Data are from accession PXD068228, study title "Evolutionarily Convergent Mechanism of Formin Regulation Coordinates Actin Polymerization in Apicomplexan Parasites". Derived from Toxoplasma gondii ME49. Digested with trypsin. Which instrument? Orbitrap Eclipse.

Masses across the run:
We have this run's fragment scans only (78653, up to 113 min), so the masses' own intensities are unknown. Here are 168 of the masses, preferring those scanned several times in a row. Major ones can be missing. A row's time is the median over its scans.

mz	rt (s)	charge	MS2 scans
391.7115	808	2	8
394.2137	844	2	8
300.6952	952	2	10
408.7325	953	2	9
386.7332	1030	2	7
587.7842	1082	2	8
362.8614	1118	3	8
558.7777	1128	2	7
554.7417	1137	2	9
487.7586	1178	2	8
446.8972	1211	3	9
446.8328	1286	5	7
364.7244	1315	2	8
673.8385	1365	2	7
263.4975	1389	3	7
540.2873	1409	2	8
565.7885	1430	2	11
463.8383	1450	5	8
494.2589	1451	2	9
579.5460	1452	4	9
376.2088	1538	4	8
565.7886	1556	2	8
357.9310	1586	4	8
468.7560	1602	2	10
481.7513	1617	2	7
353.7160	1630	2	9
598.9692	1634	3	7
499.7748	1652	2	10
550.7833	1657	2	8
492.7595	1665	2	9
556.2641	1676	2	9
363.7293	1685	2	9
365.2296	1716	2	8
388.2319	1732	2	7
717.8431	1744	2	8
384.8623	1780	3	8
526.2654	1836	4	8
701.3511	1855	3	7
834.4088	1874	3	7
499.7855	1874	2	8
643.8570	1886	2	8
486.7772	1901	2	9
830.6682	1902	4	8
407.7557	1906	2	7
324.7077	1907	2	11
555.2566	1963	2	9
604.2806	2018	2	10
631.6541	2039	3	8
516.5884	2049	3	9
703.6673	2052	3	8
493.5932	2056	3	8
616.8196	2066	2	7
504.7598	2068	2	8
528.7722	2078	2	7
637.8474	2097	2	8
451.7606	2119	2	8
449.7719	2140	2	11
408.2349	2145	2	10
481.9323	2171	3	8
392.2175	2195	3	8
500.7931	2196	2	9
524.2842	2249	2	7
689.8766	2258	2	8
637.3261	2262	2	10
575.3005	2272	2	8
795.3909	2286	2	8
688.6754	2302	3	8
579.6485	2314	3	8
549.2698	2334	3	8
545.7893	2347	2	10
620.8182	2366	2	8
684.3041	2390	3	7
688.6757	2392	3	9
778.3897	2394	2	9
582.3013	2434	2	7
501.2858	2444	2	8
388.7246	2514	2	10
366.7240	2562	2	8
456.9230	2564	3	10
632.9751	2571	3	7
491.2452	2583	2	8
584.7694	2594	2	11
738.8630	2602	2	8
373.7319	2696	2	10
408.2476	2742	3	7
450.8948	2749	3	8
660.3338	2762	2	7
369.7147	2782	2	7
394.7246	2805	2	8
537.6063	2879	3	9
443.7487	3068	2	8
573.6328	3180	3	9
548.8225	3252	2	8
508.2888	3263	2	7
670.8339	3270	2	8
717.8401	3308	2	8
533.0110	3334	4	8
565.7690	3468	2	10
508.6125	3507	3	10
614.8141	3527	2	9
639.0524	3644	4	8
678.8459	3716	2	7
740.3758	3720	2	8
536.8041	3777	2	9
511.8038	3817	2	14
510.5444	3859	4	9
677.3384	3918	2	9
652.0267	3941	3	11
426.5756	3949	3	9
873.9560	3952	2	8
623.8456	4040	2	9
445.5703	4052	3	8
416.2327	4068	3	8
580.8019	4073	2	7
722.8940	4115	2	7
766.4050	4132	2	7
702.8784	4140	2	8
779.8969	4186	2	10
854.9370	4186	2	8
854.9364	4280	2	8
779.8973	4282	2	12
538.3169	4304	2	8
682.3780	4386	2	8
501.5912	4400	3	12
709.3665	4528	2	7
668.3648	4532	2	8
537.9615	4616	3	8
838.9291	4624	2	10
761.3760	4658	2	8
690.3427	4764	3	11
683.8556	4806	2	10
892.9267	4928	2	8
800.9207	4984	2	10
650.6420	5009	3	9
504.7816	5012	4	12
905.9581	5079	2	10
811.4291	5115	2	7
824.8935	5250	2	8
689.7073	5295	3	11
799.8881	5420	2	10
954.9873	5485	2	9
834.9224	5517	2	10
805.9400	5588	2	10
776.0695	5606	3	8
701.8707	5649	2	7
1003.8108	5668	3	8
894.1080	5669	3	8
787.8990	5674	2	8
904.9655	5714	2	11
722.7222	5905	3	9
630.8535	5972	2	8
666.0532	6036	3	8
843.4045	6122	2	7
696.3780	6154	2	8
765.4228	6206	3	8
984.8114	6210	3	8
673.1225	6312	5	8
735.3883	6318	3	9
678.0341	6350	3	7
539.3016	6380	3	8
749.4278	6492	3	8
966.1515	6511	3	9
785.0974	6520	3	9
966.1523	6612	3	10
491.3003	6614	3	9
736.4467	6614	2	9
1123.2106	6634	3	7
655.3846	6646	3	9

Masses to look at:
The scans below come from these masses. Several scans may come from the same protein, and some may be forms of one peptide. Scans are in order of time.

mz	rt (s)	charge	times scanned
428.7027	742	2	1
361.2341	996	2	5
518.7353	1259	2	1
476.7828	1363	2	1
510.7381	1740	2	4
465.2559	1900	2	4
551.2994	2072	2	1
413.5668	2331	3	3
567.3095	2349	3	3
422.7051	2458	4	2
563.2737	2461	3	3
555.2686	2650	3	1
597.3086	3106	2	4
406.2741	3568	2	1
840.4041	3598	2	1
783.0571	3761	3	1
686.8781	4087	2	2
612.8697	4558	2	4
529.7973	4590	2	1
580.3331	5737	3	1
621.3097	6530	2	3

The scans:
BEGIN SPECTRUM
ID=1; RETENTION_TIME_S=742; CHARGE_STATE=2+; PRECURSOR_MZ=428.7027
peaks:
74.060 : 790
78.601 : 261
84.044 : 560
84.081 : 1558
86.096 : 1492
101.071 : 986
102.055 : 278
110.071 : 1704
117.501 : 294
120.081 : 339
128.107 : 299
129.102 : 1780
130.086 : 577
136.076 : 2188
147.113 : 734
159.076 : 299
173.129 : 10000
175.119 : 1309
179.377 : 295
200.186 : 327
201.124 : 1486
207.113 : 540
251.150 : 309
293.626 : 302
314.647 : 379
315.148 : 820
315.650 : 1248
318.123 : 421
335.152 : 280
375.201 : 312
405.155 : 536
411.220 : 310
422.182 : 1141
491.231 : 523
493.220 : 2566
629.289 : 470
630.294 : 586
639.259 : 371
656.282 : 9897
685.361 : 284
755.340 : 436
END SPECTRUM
Proposed peptide: TVYASC[Carbamidomethyl]R
Certainty: firm, 99%
Protein: Membrane protein, putative (TGME49_225730, A0A125YLN5)
Fragment annotation: 74.060 (a1), 136.076 (Imm-Y), 159.076 (internal AS), 173.129 (a2), 175.119 (y1), 201.124 (b2), 318.123 (y2-NH3), 335.152 (y2), 405.155 (y3-NH3), 422.182 (y3), 493.220 (y4), 639.259 (y5-NH3), 656.282 (y5)

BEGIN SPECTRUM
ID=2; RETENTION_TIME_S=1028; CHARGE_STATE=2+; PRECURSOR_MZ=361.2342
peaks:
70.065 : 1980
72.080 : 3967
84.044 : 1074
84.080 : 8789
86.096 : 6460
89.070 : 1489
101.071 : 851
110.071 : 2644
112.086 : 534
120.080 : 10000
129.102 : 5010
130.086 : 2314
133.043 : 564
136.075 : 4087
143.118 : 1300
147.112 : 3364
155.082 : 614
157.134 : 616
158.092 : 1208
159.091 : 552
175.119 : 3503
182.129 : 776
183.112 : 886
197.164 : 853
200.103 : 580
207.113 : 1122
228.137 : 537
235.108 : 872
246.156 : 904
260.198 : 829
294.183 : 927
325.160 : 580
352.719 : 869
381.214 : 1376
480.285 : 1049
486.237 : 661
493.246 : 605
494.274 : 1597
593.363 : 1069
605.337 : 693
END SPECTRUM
Proposed peptide: unassigned

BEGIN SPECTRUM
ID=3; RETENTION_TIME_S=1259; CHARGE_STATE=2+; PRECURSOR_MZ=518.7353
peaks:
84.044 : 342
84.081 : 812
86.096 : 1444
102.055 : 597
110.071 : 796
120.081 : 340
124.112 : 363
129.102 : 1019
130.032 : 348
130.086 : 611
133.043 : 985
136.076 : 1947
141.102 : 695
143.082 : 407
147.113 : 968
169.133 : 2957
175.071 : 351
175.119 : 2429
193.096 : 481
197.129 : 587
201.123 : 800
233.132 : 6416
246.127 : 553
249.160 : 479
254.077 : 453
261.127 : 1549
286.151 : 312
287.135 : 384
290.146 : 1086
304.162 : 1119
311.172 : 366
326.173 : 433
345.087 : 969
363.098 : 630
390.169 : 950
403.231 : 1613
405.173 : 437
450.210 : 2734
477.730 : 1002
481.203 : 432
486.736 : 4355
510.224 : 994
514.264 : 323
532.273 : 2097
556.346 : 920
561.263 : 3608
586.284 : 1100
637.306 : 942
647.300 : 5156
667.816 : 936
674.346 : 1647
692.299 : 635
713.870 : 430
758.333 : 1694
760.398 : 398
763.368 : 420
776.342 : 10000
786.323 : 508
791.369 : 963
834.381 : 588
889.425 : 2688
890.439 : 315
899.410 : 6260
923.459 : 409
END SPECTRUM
Proposed peptide: M[Oxidation]LEDEVER
Certainty: firm, 99%
Protein: Membrane protein, putative (TGME49_225730, A0A125YLN5)
Fragment annotation: 84.044 (Imm-E-H2O), 86.096 (Imm-L/I), 102.055 (Imm-E), 175.119 (y1), 197.129 (b2-CH4SO), 233.132 (a2), 261.127 (b2), 286.151 (y2-H2O), 287.135 (y2-NH3), 304.162 (y2), 326.173 (b3-CH4SO), 390.169 (b3), 403.231 (y3), 486.736 (precursor-CH4SO++), 510.224 (precursor-NH3++), 514.264 (y4-H2O), 532.273 (y4), 647.300 (y5), 758.333 (y6-H2O), 776.342 (y6), 889.425 (y7)

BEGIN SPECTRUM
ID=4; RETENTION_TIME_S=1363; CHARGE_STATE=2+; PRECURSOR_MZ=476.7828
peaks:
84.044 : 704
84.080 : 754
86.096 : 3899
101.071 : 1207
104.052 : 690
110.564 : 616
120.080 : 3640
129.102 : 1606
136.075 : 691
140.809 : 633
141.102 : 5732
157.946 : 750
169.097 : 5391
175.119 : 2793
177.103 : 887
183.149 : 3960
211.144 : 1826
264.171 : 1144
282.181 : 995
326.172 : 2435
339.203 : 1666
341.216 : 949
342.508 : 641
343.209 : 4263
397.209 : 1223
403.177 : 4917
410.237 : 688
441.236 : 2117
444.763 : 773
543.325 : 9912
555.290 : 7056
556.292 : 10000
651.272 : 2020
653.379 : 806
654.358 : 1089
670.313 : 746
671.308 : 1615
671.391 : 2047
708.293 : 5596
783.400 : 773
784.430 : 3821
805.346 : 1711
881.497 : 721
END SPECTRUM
Proposed peptide: APLQPTVAR
Certainty: firm, 99%
Protein: Poly(A) RNA polymerase mitochondrial-like central palm domain-containing protein (TGME49_279320, S8F220)
Fragment annotation: 84.044 (Imm-Q-NH3), 86.096 (Imm-L/I), 101.071 (Imm-Q), 141.102 (a2), 169.097 (b2), 175.119 (y1), 264.171 (b3-H2O), 282.181 (b3), 339.203 (internal PLQ), 410.237 (b4), 543.325 (y5), 653.379 (y6-H2O), 654.358 (y6-NH3)
Probable co-eluting peptide: APLDPDAPR (2+), giving 343.209 (y3), 397.209 (b4), 555.290 (y5), 670.313 (y6), 783.400 (y7)

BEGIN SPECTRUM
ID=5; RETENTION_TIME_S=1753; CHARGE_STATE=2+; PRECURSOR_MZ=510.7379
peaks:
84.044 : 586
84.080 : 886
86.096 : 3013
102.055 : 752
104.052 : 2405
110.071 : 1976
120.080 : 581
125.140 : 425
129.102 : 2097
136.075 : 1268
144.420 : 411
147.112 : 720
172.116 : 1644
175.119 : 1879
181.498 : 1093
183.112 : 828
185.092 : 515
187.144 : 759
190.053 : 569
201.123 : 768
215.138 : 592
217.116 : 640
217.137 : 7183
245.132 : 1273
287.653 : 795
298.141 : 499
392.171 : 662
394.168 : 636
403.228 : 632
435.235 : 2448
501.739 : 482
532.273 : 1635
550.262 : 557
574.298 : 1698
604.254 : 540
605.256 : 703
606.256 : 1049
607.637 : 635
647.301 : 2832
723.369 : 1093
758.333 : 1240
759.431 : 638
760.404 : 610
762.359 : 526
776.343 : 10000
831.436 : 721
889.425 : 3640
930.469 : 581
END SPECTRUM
Compared with scan 3, this peptide measures about 15.99 Da lighter. Shared peaks include scan 3's y1, y3, y4, y5, y6 and y7. Shifted by that mass: scan 3's b2 to 245.132.
Proposed peptide: MLEDEVER
Certainty: firm, 99%
Protein: Membrane protein, putative (TGME49_225730, A0A125YLN5)
Fragment annotation: 84.044 (Imm-E-H2O), 86.096 (Imm-L/I), 102.055 (Imm-E), 104.052 (Imm-M), 175.119 (y1), 217.137 (a2), 245.132 (b2), 403.228 (y3), 532.273 (y4), 647.301 (y5), 758.333 (y6-H2O), 776.343 (y6), 889.425 (y7)

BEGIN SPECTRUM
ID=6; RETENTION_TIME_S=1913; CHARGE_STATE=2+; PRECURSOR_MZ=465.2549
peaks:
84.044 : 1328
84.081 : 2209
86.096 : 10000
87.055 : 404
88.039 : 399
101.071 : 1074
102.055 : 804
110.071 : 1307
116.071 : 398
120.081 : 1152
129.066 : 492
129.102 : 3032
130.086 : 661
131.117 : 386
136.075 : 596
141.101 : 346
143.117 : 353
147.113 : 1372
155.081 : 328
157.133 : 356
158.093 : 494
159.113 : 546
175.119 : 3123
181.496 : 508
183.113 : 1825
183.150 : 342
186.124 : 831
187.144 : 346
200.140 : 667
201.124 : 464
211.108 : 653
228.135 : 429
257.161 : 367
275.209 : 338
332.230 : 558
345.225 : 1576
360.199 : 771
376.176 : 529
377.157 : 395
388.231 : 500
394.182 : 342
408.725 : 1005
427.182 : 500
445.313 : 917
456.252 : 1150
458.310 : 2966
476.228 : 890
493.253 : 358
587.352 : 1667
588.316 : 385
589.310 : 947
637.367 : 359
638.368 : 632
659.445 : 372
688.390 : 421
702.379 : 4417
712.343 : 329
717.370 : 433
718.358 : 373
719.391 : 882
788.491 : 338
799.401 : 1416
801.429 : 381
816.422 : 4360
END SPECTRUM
Proposed peptide: LNDELAVR
Certainty: firm, 99%
Protein: Poly(A) RNA polymerase mitochondrial-like central palm domain-containing protein (TGME49_279320, S8F220)
Fragment annotation: 84.044 (Imm-E-H2O), 86.096 (Imm-L/I), 87.055 (Imm-N), 88.039 (Imm-D), 102.055 (Imm-E), 158.093 (y1-NH3), 175.119 (y1), 200.140 (a2), 211.108 (b2-NH3), 228.135 (b2), 257.161 (y2-NH3), 345.225 (y3), 456.252 (precursor-H2O++), 458.310 (y4), 587.352 (y5), 702.379 (y6), 799.401 (y7-NH3), 816.422 (y7)

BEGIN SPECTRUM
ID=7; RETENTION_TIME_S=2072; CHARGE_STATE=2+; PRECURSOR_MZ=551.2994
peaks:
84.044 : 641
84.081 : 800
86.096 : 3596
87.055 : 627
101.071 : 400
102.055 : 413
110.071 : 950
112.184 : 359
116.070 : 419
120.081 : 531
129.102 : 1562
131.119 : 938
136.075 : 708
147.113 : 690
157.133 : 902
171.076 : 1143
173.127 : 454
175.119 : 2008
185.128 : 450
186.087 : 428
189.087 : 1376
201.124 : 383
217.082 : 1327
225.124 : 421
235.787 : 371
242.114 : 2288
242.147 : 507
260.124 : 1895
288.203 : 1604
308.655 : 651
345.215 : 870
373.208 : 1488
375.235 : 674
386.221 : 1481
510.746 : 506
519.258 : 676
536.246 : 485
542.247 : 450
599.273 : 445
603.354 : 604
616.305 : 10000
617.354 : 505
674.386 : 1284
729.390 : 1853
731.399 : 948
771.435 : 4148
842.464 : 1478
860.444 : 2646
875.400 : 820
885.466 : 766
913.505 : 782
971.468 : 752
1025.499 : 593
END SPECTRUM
Proposed peptide: STALLPGASER
Certainty: firm, 99%
Protein: Poly(A) RNA polymerase mitochondrial-like central palm domain-containing protein (TGME49_279320, S8F220)
Fragment annotation: 84.044 (Imm-E-H2O), 86.096 (Imm-L/I), 102.055 (Imm-E), 157.133 (internal AL-CO), 171.076 (b2-H2O), 175.119 (y1), 185.128 (internal AL), 189.087 (b2), 217.082 (internal SE), 242.114 (b3-H2O), 260.124 (b3), 308.655 (y6++), 345.215 (a4), 373.208 (b4), 519.258 (y5), 599.273 (y6-NH3), 616.305 (y6), 729.390 (y7), 842.464 (y8), 913.505 (y9)

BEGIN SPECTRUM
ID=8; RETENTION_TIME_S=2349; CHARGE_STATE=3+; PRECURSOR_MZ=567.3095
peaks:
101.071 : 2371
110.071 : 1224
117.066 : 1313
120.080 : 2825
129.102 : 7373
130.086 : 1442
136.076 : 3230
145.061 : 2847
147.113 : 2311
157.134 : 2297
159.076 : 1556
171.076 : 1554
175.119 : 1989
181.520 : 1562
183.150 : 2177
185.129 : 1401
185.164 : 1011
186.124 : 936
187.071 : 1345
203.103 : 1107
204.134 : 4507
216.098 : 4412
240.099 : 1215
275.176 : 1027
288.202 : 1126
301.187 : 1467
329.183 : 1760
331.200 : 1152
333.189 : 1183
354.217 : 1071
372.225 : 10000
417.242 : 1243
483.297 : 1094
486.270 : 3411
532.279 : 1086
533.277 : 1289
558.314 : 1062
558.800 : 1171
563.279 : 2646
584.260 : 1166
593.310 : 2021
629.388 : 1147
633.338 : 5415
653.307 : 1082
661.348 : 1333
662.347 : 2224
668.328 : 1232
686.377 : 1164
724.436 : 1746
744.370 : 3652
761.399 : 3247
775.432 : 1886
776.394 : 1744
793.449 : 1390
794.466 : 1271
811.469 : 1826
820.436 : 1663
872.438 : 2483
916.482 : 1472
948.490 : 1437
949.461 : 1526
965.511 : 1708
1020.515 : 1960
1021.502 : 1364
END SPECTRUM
Proposed peptide: SGAIKPIGSQQFNPAGK
Certainty: firm, 99%
Protein: Transmembrane protein (TGME49_247770, A0A125YGP7)
Fragment annotation: 101.071 (Imm-Q), 117.066 (a2), 120.080 (Imm-F), 129.102 (y1-H2O), 130.086 (y1-NH3), 145.061 (b2), 147.113 (y1), 157.134 (internal AI-CO), 185.129 (internal AI), 186.124 (y2-H2O), 204.134 (y2), 216.098 (b3), 275.176 (y3), 301.187 (a4), 329.183 (b4), 354.217 (y4-H2O), 372.225 (y4), 486.270 (y5), 633.338 (y6), 686.377 (y13++), 724.436 (b8), 744.370 (y7-NH3), 761.399 (y7), 793.449 (b9-H2O), 811.469 (b9), 872.438 (y8-NH3)

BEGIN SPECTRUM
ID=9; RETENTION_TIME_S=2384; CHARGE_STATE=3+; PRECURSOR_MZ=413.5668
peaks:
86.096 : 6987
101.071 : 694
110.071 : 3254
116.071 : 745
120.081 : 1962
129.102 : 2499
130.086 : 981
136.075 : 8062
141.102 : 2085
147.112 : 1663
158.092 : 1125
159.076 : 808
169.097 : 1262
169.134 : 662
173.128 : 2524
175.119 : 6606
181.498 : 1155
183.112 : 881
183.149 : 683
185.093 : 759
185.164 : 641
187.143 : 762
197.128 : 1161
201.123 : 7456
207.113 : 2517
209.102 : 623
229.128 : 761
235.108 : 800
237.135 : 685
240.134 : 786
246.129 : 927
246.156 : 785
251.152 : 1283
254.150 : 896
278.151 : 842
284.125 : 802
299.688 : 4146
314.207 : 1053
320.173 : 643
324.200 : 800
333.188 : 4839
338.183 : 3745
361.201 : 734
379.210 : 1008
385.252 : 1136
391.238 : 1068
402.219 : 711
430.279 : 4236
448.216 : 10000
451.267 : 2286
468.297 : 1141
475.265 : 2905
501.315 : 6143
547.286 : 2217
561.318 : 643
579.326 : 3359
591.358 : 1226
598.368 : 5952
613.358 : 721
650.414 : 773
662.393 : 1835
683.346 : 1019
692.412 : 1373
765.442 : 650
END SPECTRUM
Proposed peptide: TVHLQLVDSAR
Certainty: firm, 99%
Protein: Poly(A) RNA polymerase mitochondrial-like central palm domain-containing protein (TGME49_279320, S8F220)
Fragment annotation: 86.096 (Imm-L/I), 101.071 (Imm-Q), 110.071 (Imm-H), 158.092 (y1-NH3), 159.076 (internal SA), 173.128 (a2), 175.119 (y1), 183.112 (b2-H2O), 201.123 (b2), 229.128 (y2-NH3), 237.135 (internal VH), 246.156 (y2), 251.152 (internal HL), 320.173 (b3-H2O), 333.188 (y3), 338.183 (b3), 379.210 (internal HLQ), 448.216 (y4), 451.267 (b4), 547.286 (y5), 561.318 (b5-H2O), 579.326 (b5), 692.412 (b6)

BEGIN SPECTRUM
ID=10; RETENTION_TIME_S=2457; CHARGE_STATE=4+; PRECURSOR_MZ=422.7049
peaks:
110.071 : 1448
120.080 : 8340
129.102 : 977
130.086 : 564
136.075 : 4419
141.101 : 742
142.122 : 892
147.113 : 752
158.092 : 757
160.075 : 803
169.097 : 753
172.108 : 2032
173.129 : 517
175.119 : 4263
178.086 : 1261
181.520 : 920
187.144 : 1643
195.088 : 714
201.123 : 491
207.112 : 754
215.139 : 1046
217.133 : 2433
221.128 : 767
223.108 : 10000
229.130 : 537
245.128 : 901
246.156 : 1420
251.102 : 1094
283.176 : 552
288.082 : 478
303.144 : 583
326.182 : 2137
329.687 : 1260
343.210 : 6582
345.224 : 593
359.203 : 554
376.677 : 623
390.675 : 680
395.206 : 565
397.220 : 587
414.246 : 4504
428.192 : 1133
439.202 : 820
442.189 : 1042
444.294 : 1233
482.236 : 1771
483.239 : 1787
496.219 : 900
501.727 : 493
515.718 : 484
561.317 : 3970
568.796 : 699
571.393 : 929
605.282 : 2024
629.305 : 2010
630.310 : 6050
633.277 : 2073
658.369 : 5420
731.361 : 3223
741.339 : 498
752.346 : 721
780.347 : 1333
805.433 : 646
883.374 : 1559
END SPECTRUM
Proposed peptide: SYATEHGHFPFAPAR
Certainty: firm, 99%
Protein: Transmembrane protein (TGME49_247770, A0A125YGP7)
Fragment annotation: 110.071 (Imm-H), 120.080 (Imm-F), 136.075 (Imm-Y), 141.101 (internal AP-CO), 158.092 (y1-NH3), 169.097 (internal AP), 172.108 (y3++), 175.119 (y1), 195.088 (internal HG), 217.133 (internal FP-CO), 223.108 (a2), 229.130 (y2-NH3), 245.128 (internal FP), 246.156 (y2), 251.102 (b2), 326.182 (y3-NH3), 329.687 (y6++), 343.210 (y3), 397.220 (y4-NH3), 414.246 (y4), 442.189 (b8++), 515.718 (b9++), 561.317 (y5), 568.796 (y10++), 658.369 (y6), 805.433 (y7), 883.374 (b8)

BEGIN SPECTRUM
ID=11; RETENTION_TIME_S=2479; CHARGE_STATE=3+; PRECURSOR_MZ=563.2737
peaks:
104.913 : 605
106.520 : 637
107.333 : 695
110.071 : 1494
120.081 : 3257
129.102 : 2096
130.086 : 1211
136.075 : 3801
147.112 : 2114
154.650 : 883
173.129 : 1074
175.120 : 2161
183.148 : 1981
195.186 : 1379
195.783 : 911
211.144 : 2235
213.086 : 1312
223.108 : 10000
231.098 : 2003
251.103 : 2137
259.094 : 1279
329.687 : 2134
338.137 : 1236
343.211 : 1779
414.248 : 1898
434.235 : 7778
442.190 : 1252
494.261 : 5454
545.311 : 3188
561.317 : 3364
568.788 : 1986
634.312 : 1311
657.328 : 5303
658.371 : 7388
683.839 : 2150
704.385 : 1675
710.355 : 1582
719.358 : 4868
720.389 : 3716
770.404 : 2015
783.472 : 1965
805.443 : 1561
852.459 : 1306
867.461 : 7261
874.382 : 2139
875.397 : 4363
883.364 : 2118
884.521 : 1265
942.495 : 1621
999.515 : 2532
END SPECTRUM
Same neutral mass as scan 10, at another charge and at about the same time. The peaks in common include that scan's y1, y3, y4, y5, y6, y6++, y7 and y10++.
Proposed peptide: SYATEHGHFPFAPAR
Certainty: firm, 99%
Protein: Transmembrane protein (TGME49_247770, A0A125YGP7)
Fragment annotation: 110.071 (Imm-H), 120.081 (Imm-F), 136.075 (Imm-Y), 175.120 (y1), 213.086 (internal TE-H2O), 223.108 (a2), 231.098 (internal TE), 251.103 (b2), 329.687 (y6++), 343.211 (y3), 414.248 (y4), 442.190 (b8++), 561.317 (y5), 568.788 (y10++), 658.371 (y6), 683.839 (y12++), 710.355 (y13-H2O++), 719.358 (y13++), 805.443 (y7), 883.364 (b8), 942.495 (y8), 999.515 (y9)

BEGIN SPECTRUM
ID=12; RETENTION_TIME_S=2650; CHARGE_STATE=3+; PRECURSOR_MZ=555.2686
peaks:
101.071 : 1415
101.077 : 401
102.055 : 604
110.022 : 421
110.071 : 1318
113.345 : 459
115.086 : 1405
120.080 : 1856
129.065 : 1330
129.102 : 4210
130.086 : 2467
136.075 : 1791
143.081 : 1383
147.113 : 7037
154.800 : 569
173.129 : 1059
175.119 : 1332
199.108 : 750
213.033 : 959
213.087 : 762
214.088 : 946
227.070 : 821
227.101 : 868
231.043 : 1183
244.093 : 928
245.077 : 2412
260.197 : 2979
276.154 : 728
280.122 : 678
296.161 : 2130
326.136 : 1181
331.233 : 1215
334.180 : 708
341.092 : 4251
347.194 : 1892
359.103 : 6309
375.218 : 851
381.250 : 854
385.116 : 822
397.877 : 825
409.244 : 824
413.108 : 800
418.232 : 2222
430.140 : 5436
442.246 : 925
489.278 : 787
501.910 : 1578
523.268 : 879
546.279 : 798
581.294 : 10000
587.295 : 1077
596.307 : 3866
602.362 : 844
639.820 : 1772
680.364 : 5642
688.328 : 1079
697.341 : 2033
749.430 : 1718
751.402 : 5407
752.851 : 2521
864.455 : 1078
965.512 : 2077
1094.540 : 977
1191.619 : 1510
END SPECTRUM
Proposed peptide: AAQDSPETDFLRGEK
Certainty: firm, 99%
Protein: Poly(A) RNA polymerase mitochondrial-like central palm domain-containing protein (TGME49_279320, S8F220)
Fragment annotation: 101.071 (Imm-Q), 102.055 (Imm-E), 115.086 (a2), 120.080 (Imm-F), 129.102 (y1-H2O), 130.086 (y1-NH3), 143.081 (b2), 147.113 (y1), 276.154 (y2), 375.218 (y6++), 489.278 (y4), 587.295 (y10-H2O++), 596.307 (y10++), 602.362 (y5), 639.820 (y11++), 688.328 (y12-H2O++), 697.341 (y12++), 749.430 (y6), 752.851 (y13-NH3++), 864.455 (y7), 965.512 (y8), 1094.540 (y9), 1191.619 (y10)

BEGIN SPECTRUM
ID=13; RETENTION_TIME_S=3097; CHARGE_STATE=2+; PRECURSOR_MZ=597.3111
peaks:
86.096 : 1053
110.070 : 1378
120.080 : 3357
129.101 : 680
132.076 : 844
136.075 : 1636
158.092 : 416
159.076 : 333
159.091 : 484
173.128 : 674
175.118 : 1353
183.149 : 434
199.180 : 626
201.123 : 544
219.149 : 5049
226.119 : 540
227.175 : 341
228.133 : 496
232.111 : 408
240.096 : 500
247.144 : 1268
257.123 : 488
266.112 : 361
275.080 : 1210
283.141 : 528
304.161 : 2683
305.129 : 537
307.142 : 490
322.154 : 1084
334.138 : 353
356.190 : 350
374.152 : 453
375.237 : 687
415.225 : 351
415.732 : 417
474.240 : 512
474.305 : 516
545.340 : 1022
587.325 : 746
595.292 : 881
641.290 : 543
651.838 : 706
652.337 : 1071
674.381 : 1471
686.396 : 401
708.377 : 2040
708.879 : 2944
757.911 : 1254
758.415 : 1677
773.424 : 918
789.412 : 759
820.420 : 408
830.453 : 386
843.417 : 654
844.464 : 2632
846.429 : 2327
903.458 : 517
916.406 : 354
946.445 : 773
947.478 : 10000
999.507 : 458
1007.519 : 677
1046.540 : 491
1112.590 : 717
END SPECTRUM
Proposed peptide: FVTGDEAVSLR
Certainty: firm, 99%
Protein: Transmembrane protein (TGME49_225010, S8GEY9)
Fragment annotation: 86.096 (Imm-L/I), 120.080 (Imm-F), 158.092 (y1-NH3), 159.076 (internal TG), 173.128 (internal VT-CO), 175.118 (y1), 201.123 (internal VT), 219.149 (a2), 247.144 (b2), 375.237 (y3), 474.240 (y9++), 474.305 (y4), 545.340 (y5), 674.381 (y6), 789.412 (y7), 846.429 (y8), 947.478 (y9), 1046.540 (y10)
Probable co-eluting peptide: WYASVIGQNR (2+), giving 587.325 (y5), 686.396 (y6), 773.424 (y7), 844.464 (y8), 1007.519 (y9)

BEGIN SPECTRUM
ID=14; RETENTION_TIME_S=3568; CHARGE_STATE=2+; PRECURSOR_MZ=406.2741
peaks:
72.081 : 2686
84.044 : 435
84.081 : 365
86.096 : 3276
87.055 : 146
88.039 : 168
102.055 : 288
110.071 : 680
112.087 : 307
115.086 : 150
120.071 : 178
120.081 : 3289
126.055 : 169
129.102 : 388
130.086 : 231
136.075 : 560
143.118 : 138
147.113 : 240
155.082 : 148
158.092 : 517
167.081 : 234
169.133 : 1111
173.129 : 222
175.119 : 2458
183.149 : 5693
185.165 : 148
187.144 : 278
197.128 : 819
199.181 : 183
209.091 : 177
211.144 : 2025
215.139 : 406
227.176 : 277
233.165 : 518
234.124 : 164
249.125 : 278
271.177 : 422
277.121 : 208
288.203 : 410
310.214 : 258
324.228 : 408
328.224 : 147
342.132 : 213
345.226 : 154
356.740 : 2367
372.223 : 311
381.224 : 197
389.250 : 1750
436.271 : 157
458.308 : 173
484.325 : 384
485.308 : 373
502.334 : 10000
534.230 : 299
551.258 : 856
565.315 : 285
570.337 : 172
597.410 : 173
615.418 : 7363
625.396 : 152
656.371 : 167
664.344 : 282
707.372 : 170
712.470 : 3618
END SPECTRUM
Proposed peptide: VPILTLR
Certainty: firm, 99%
Protein: Poly(A) RNA polymerase mitochondrial-like central palm domain-containing protein (TGME49_279320, S8F220)
Fragment annotation: 72.081 (Imm-V), 86.096 (Imm-L/I), 112.087 (Imm-R-NH3), 158.092 (y1-NH3), 169.133 (a2), 175.119 (y1), 183.149 (internal PI-CO), 187.144 (internal LT-CO), 197.128 (b2), 199.181 (internal IL-CO), 211.144 (internal PI), 215.139 (internal LT), 227.176 (internal IL), 271.177 (y2-NH3), 288.203 (y2), 310.214 (b3), 324.228 (internal PIL), 328.224 (internal ILT), 356.740 (y6++), 372.223 (y3-NH3), 389.250 (y3), 484.325 (y4-H2O), 485.308 (y4-NH3), 502.334 (y4), 597.410 (y5-H2O), 615.418 (y5), 712.470 (y6)

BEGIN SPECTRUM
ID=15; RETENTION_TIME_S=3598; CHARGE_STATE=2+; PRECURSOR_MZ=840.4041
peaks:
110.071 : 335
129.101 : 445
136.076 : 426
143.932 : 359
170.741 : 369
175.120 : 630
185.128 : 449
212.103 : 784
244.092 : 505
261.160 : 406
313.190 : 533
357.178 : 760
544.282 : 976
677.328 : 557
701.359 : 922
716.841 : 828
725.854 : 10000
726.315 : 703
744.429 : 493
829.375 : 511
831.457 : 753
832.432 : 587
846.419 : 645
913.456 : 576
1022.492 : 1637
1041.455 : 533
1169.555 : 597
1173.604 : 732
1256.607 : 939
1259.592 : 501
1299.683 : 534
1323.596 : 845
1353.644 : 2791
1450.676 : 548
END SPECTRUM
Proposed peptide: SAAPPSFSSFPASSSPR
Certainty: good, 90%
Protein: Transmembrane protein (TGME49_225010, S8GEY9)
Fragment annotation: 175.120 (y1), 212.103 (b3-H2O), 677.328 (y13++), 701.359 (y7), 716.841 (y14-H2O++), 725.854 (y14++), 1022.492 (y10), 1169.555 (y11), 1256.607 (y12), 1353.644 (y13)

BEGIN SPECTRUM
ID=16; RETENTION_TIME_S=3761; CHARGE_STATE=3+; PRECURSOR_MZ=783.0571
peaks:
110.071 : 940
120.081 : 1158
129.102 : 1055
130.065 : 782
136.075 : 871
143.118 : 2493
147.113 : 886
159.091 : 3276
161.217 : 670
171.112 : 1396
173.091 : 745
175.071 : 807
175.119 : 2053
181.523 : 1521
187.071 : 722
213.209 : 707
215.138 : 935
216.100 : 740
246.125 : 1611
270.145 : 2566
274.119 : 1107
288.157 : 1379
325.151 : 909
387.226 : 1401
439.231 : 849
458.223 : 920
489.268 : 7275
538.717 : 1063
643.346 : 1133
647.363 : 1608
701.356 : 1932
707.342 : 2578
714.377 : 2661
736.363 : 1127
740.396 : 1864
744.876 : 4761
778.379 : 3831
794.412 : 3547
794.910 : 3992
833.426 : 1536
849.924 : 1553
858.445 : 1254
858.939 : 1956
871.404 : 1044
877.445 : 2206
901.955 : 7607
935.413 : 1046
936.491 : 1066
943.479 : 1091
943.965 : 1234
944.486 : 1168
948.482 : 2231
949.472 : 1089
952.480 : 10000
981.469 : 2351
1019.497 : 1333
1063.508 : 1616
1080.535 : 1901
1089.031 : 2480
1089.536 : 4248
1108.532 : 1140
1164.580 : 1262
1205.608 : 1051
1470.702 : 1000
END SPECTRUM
Proposed peptide: AVSWTSQVSPVAVSDADSAGTRR
Certainty: firm, 99%
Protein: Transmembrane protein (TGME49_225010, S8GEY9)
Fragment annotation: 143.118 (a2), 159.091 (Imm-W), 171.112 (b2), 175.119 (y1), 187.071 (internal DA), 216.100 (internal SQ), 246.125 (internal SW-CO), 274.119 (internal SW), 647.363 (y6), 701.356 (y14++), 736.363 (y15-NH3++), 744.876 (y15++), 794.412 (y16++), 794.910 (y16++ M+1), 833.426 (y8), 849.924 (y17-NH3++), 858.445 (y17++), 858.939 (y17++ M+1), 901.955 (y18++), 943.479 (y19-H2O++), 943.965 (y19-NH3++), 952.480 (y19++), 1080.535 (y21-NH3++), 1089.031 (y21++), 1089.536 (y21++ M+1), 1205.608 (y12)

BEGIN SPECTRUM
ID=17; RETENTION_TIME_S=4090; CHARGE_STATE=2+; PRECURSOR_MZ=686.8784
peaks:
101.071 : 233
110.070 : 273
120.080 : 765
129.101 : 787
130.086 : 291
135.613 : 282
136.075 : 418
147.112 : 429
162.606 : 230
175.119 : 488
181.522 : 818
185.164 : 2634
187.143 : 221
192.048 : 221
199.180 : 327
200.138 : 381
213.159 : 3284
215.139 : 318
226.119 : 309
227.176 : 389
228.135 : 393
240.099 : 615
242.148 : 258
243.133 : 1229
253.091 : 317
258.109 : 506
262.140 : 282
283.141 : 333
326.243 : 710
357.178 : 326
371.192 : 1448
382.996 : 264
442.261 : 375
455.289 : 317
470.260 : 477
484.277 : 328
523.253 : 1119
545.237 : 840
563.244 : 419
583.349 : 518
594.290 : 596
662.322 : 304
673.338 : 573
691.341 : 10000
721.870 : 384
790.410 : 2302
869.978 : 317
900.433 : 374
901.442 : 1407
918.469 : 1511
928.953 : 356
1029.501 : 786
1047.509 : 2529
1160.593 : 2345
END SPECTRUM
Proposed peptide: VLLEQVPAGGFDK
Certainty: firm, 99%
Protein: Membrane protein, putative (TGME49_225730, A0A125YLN5)
Fragment annotation: 101.071 (Imm-Q), 120.080 (Imm-F), 129.101 (y1-H2O), 130.086 (y1-NH3), 147.112 (y1), 185.164 (a2), 199.180 (internal LL-CO), 200.138 (internal QV-CO), 213.159 (b2), 215.139 (internal LE-CO), 226.119 (internal PAG), 227.176 (internal LL), 228.135 (internal QV), 240.099 (internal EQ-H2O), 243.133 (internal LE), 258.109 (internal EQ), 262.140 (y2), 283.141 (internal PAGG), 326.243 (b3), 357.178 (internal EQV), 371.192 (internal LEQ), 455.289 (b4), 470.260 (internal LEQV), 484.277 (internal LLEQ), 523.253 (y5), 545.237 (internal PAGGFD), 583.349 (b5), 594.290 (y6), 673.338 (y7-H2O), 691.341 (y7), 790.410 (y8), 901.442 (y9-NH3), 918.469 (y9), 1029.501 (y10-H2O), 1047.509 (y10), 1160.593 (y11)

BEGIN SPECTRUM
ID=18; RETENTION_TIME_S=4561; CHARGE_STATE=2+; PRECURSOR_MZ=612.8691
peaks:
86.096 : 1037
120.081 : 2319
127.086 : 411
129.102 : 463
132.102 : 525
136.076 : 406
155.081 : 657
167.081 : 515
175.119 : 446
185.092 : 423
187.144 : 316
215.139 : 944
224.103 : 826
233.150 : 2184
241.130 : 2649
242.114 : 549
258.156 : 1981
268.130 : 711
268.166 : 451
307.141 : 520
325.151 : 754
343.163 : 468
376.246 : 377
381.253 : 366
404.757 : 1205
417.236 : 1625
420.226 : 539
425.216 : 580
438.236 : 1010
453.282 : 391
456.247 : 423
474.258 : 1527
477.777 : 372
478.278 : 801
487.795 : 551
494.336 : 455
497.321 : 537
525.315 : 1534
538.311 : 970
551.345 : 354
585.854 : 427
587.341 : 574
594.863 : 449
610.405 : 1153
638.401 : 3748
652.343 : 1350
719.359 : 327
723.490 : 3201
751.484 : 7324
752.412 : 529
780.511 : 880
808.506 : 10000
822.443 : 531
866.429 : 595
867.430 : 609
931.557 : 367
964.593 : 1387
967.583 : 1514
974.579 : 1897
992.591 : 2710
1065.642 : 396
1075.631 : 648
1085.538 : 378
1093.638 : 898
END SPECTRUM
Proposed peptide: TRPGLLLGPSTL
Certainty: firm, 99%
Protein: Membrane protein, putative (TGME49_225730, A0A125YLN5)
Fragment annotation: 86.096 (Imm-L/I), 127.086 (internal PG-CO), 132.102 (y1), 155.081 (internal PG), 167.081 (internal PS-H2O), 185.092 (internal PS), 215.139 (y2-H2O), 224.103 (internal GPS-H2O), 233.150 (y2), 241.130 (b2-NH3), 242.114 (internal GPS), 258.156 (b2), 268.166 (internal PGL), 343.163 (internal GPST), 376.246 (b7++), 381.253 (internal PGLL), 404.757 (b8++), 417.236 (y4), 453.282 (b9++), 456.247 (y5-H2O), 474.258 (y5), 487.795 (b10-H2O++), 494.336 (internal PGLLL), 497.321 (a5), 525.315 (b5), 587.341 (y6), 610.405 (a6), 638.401 (b6), 723.490 (a7), 751.484 (b7), 780.511 (a8), 808.506 (b8), 964.593 (a10), 967.583 (y10), 974.579 (b10-H2O), 992.591 (b10), 1065.642 (a11), 1075.631 (b11-H2O), 1093.638 (b11)
Probable co-eluting peptide: KLSESSSFFAVNLYSR (3+), giving 175.119 (y1), 425.216 (y3), 652.343 (y5), 719.359 (b7), 822.443 (y7), 866.429 (b8)

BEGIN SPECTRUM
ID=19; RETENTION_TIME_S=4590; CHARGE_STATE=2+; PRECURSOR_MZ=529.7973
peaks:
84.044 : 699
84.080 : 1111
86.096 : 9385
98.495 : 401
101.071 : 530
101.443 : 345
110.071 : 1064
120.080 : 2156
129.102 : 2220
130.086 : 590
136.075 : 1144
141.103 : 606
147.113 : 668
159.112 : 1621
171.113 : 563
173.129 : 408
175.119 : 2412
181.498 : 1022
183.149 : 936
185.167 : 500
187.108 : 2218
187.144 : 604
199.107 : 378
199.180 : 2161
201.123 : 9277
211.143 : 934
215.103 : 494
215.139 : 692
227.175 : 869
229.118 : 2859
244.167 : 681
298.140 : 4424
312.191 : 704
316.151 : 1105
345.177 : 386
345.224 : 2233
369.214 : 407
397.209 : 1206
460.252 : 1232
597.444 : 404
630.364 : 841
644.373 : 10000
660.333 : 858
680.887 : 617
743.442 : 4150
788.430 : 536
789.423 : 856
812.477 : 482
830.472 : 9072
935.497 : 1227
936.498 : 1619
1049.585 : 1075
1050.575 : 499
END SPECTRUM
Proposed peptide: DLSVLADAVR
Certainty: firm, 99%
Protein: Poly(A) RNA polymerase mitochondrial-like central palm domain-containing protein (TGME49_279320, S8F220)
Fragment annotation: 86.096 (Imm-L/I), 159.112 (internal SV-CO), 171.113 (internal AV), 175.119 (y1), 187.108 (internal SV), 201.123 (a2), 229.118 (b2), 298.140 (b3-H2O), 316.151 (b3), 345.224 (y3), 397.209 (b4-H2O), 460.252 (y4), 644.373 (y6), 743.442 (y7), 830.472 (y8)

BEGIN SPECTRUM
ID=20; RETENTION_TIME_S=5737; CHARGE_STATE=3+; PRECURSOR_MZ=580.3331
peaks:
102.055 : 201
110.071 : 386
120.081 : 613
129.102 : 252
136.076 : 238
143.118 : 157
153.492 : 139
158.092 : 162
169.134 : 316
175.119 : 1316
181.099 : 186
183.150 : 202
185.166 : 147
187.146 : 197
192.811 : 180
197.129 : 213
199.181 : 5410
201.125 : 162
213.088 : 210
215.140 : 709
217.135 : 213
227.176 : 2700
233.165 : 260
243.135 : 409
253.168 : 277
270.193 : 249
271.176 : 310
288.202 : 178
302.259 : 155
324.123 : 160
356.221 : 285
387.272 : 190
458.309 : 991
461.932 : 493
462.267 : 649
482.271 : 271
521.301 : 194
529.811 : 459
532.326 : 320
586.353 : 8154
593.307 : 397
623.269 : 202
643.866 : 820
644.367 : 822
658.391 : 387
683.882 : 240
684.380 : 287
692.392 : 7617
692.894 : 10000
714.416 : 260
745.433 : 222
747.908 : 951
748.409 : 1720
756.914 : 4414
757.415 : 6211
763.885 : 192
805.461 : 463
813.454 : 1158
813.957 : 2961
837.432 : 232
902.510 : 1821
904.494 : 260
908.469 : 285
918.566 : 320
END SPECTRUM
Proposed peptide: LLEPDLRPFAEAVLR
Certainty: firm, 99%
Protein: Poly(A) RNA polymerase mitochondrial-like central palm domain-containing protein (TGME49_279320, S8F220)
Fragment annotation: 102.055 (Imm-E), 120.081 (Imm-F), 158.092 (y1-NH3), 175.119 (y1), 199.181 (a2), 213.088 (internal PD), 215.140 (internal LE-CO), 227.176 (b2), 243.135 (internal LE), 270.193 (y2-H2O), 271.176 (y2-NH3), 288.202 (y2), 356.221 (b3), 387.272 (y3), 458.309 (y4), 461.932 (y12+++), 462.267 (y12+++ M+1), 482.271 (internal PDLR), 521.301 (y9-NH3++), 529.811 (y9++), 586.353 (y10++), 643.866 (y11++), 644.367 (y11++ M+1), 658.391 (y6), 683.882 (y12-NH3++), 684.380 (y12-NH3++ M+1), 692.392 (y12++), 692.894 (y12++ M+1), 747.908 (y13-H2O++), 748.409 (y13-H2O++ M+1), 756.914 (y13++), 757.415 (y13++ M+1), 805.461 (y7), 813.454 (y14++), 902.510 (y8)

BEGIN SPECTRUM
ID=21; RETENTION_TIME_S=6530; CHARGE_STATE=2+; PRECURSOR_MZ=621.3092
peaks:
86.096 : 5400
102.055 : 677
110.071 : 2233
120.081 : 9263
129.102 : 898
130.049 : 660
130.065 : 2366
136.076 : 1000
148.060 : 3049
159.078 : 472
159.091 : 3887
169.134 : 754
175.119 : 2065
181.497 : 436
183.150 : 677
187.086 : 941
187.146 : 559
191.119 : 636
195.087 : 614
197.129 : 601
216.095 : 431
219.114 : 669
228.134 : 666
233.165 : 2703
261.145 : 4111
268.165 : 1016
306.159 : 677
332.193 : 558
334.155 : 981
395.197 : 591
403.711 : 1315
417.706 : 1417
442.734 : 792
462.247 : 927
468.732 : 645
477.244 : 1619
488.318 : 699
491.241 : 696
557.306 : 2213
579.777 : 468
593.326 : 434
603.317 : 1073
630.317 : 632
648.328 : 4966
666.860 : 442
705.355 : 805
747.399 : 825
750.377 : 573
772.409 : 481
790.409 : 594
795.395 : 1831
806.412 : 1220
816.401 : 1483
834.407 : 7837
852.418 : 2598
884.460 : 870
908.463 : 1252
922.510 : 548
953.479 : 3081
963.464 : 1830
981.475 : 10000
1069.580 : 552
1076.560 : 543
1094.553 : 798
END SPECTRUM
Proposed peptide: GHGPLWWFIE
Certainty: firm, 99%
Protein: Transmembrane protein (TGME49_247770, A0A125YGP7)
Fragment annotation: 86.096 (Imm-L/I), 102.055 (Imm-E), 110.071 (Imm-H), 120.081 (Imm-F), 130.049 (y1-H2O), 148.060 (y1), 159.091 (Imm-W), 195.087 (b2), 261.145 (y2), 268.165 (internal GPL), 306.159 (internal WF-CO), 334.155 (internal WF), 417.706 (b7++), 462.247 (b5), 491.241 (b8++), 630.317 (b6-H2O), 648.328 (b6), 806.412 (a7), 816.401 (b7-H2O), 834.407 (b7), 953.479 (a8), 963.464 (b8-H2O), 981.475 (b8), 1094.553 (b9)

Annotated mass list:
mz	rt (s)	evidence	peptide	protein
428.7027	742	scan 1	TVYASC[Carbamidomethyl]R	Membrane protein, putative (A0A125YLN5)
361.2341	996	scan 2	not assigned	-
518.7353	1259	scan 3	M[Oxidation]LEDEVER	Membrane protein, putative (A0A125YLN5)
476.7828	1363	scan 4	APLQPTVAR	Poly(A) RNA polymerase mitochondrial-like central palm domain-containing protein (S8F220)
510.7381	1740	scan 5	MLEDEVER	Membrane protein, putative (A0A125YLN5)
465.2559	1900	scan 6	LNDELAVR	Poly(A) RNA polymerase mitochondrial-like central palm domain-containing protein (S8F220)
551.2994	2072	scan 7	STALLPGASER	Poly(A) RNA polymerase mitochondrial-like central palm domain-containing protein (S8F220)
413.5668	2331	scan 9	TVHLQLVDSAR	Poly(A) RNA polymerase mitochondrial-like central palm domain-containing protein (S8F220)
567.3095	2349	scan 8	SGAIKPIGSQQFNPAGK	Transmembrane protein (A0A125YGP7)
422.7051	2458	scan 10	SYATEHGHFPFAPAR	Transmembrane protein (A0A125YGP7)
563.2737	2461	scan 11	SYATEHGHFPFAPAR	Transmembrane protein (A0A125YGP7)
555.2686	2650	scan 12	AAQDSPETDFLRGEK	Poly(A) RNA polymerase mitochondrial-like central palm domain-containing protein (S8F220)
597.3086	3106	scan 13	FVTGDEAVSLR	Transmembrane protein (S8GEY9)
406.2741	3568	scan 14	VPILTLR	Poly(A) RNA polymerase mitochondrial-like central palm domain-containing protein (S8F220)
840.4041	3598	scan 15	SAAPPSFSSFPASSSPR	Transmembrane protein (S8GEY9)
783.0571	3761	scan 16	AVSWTSQVSPVAVSDADSAGTRR	Transmembrane protein (S8GEY9)
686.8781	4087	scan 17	VLLEQVPAGGFDK	Membrane protein, putative (A0A125YLN5)
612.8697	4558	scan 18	TRPGLLLGPSTL	Membrane protein, putative (A0A125YLN5)
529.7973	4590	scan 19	DLSVLADAVR	Poly(A) RNA polymerase mitochondrial-like central palm domain-containing protein (S8F220)
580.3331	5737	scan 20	LLEPDLRPFAEAVLR	Poly(A) RNA polymerase mitochondrial-like central palm domain-containing protein (S8F220)
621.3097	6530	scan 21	GHGPLWWFIE	Transmembrane protein (A0A125YGP7)

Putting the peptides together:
- Scans 1, 3, 5, 17 and 18: 4 peptides of Membrane protein, putative (TGME49_225730, A0A125YLN5). These scans cover residues 69-75 and 96-128 of its 128 residues.
- Scans 4, 6, 7, 9, 12, 14, 19 and 20: 8 peptides of Poly(A) RNA polymerase mitochondrial-like central palm domain-containing protein (TGME49_279320, S8F220). These scans cover residues 915-929, 1840-1850, 1998-2015, 2131-2145, 2645-2654, 2972-2980 and 4130-4137 of its 4967 residues.
- Scans 8, 10, 11 and 21: 3 peptides of Transmembrane protein (TGME49_247770, A0A125YGP7). These scans cover residues 53-69, 138-152 and 158-167 of its 167 residues.
- Scans 13, 15 and 16: 3 peptides of Transmembrane protein (TGME49_225010, S8GEY9). These scans cover residues 263-285, 343-353 and 638-654 of its 854 residues.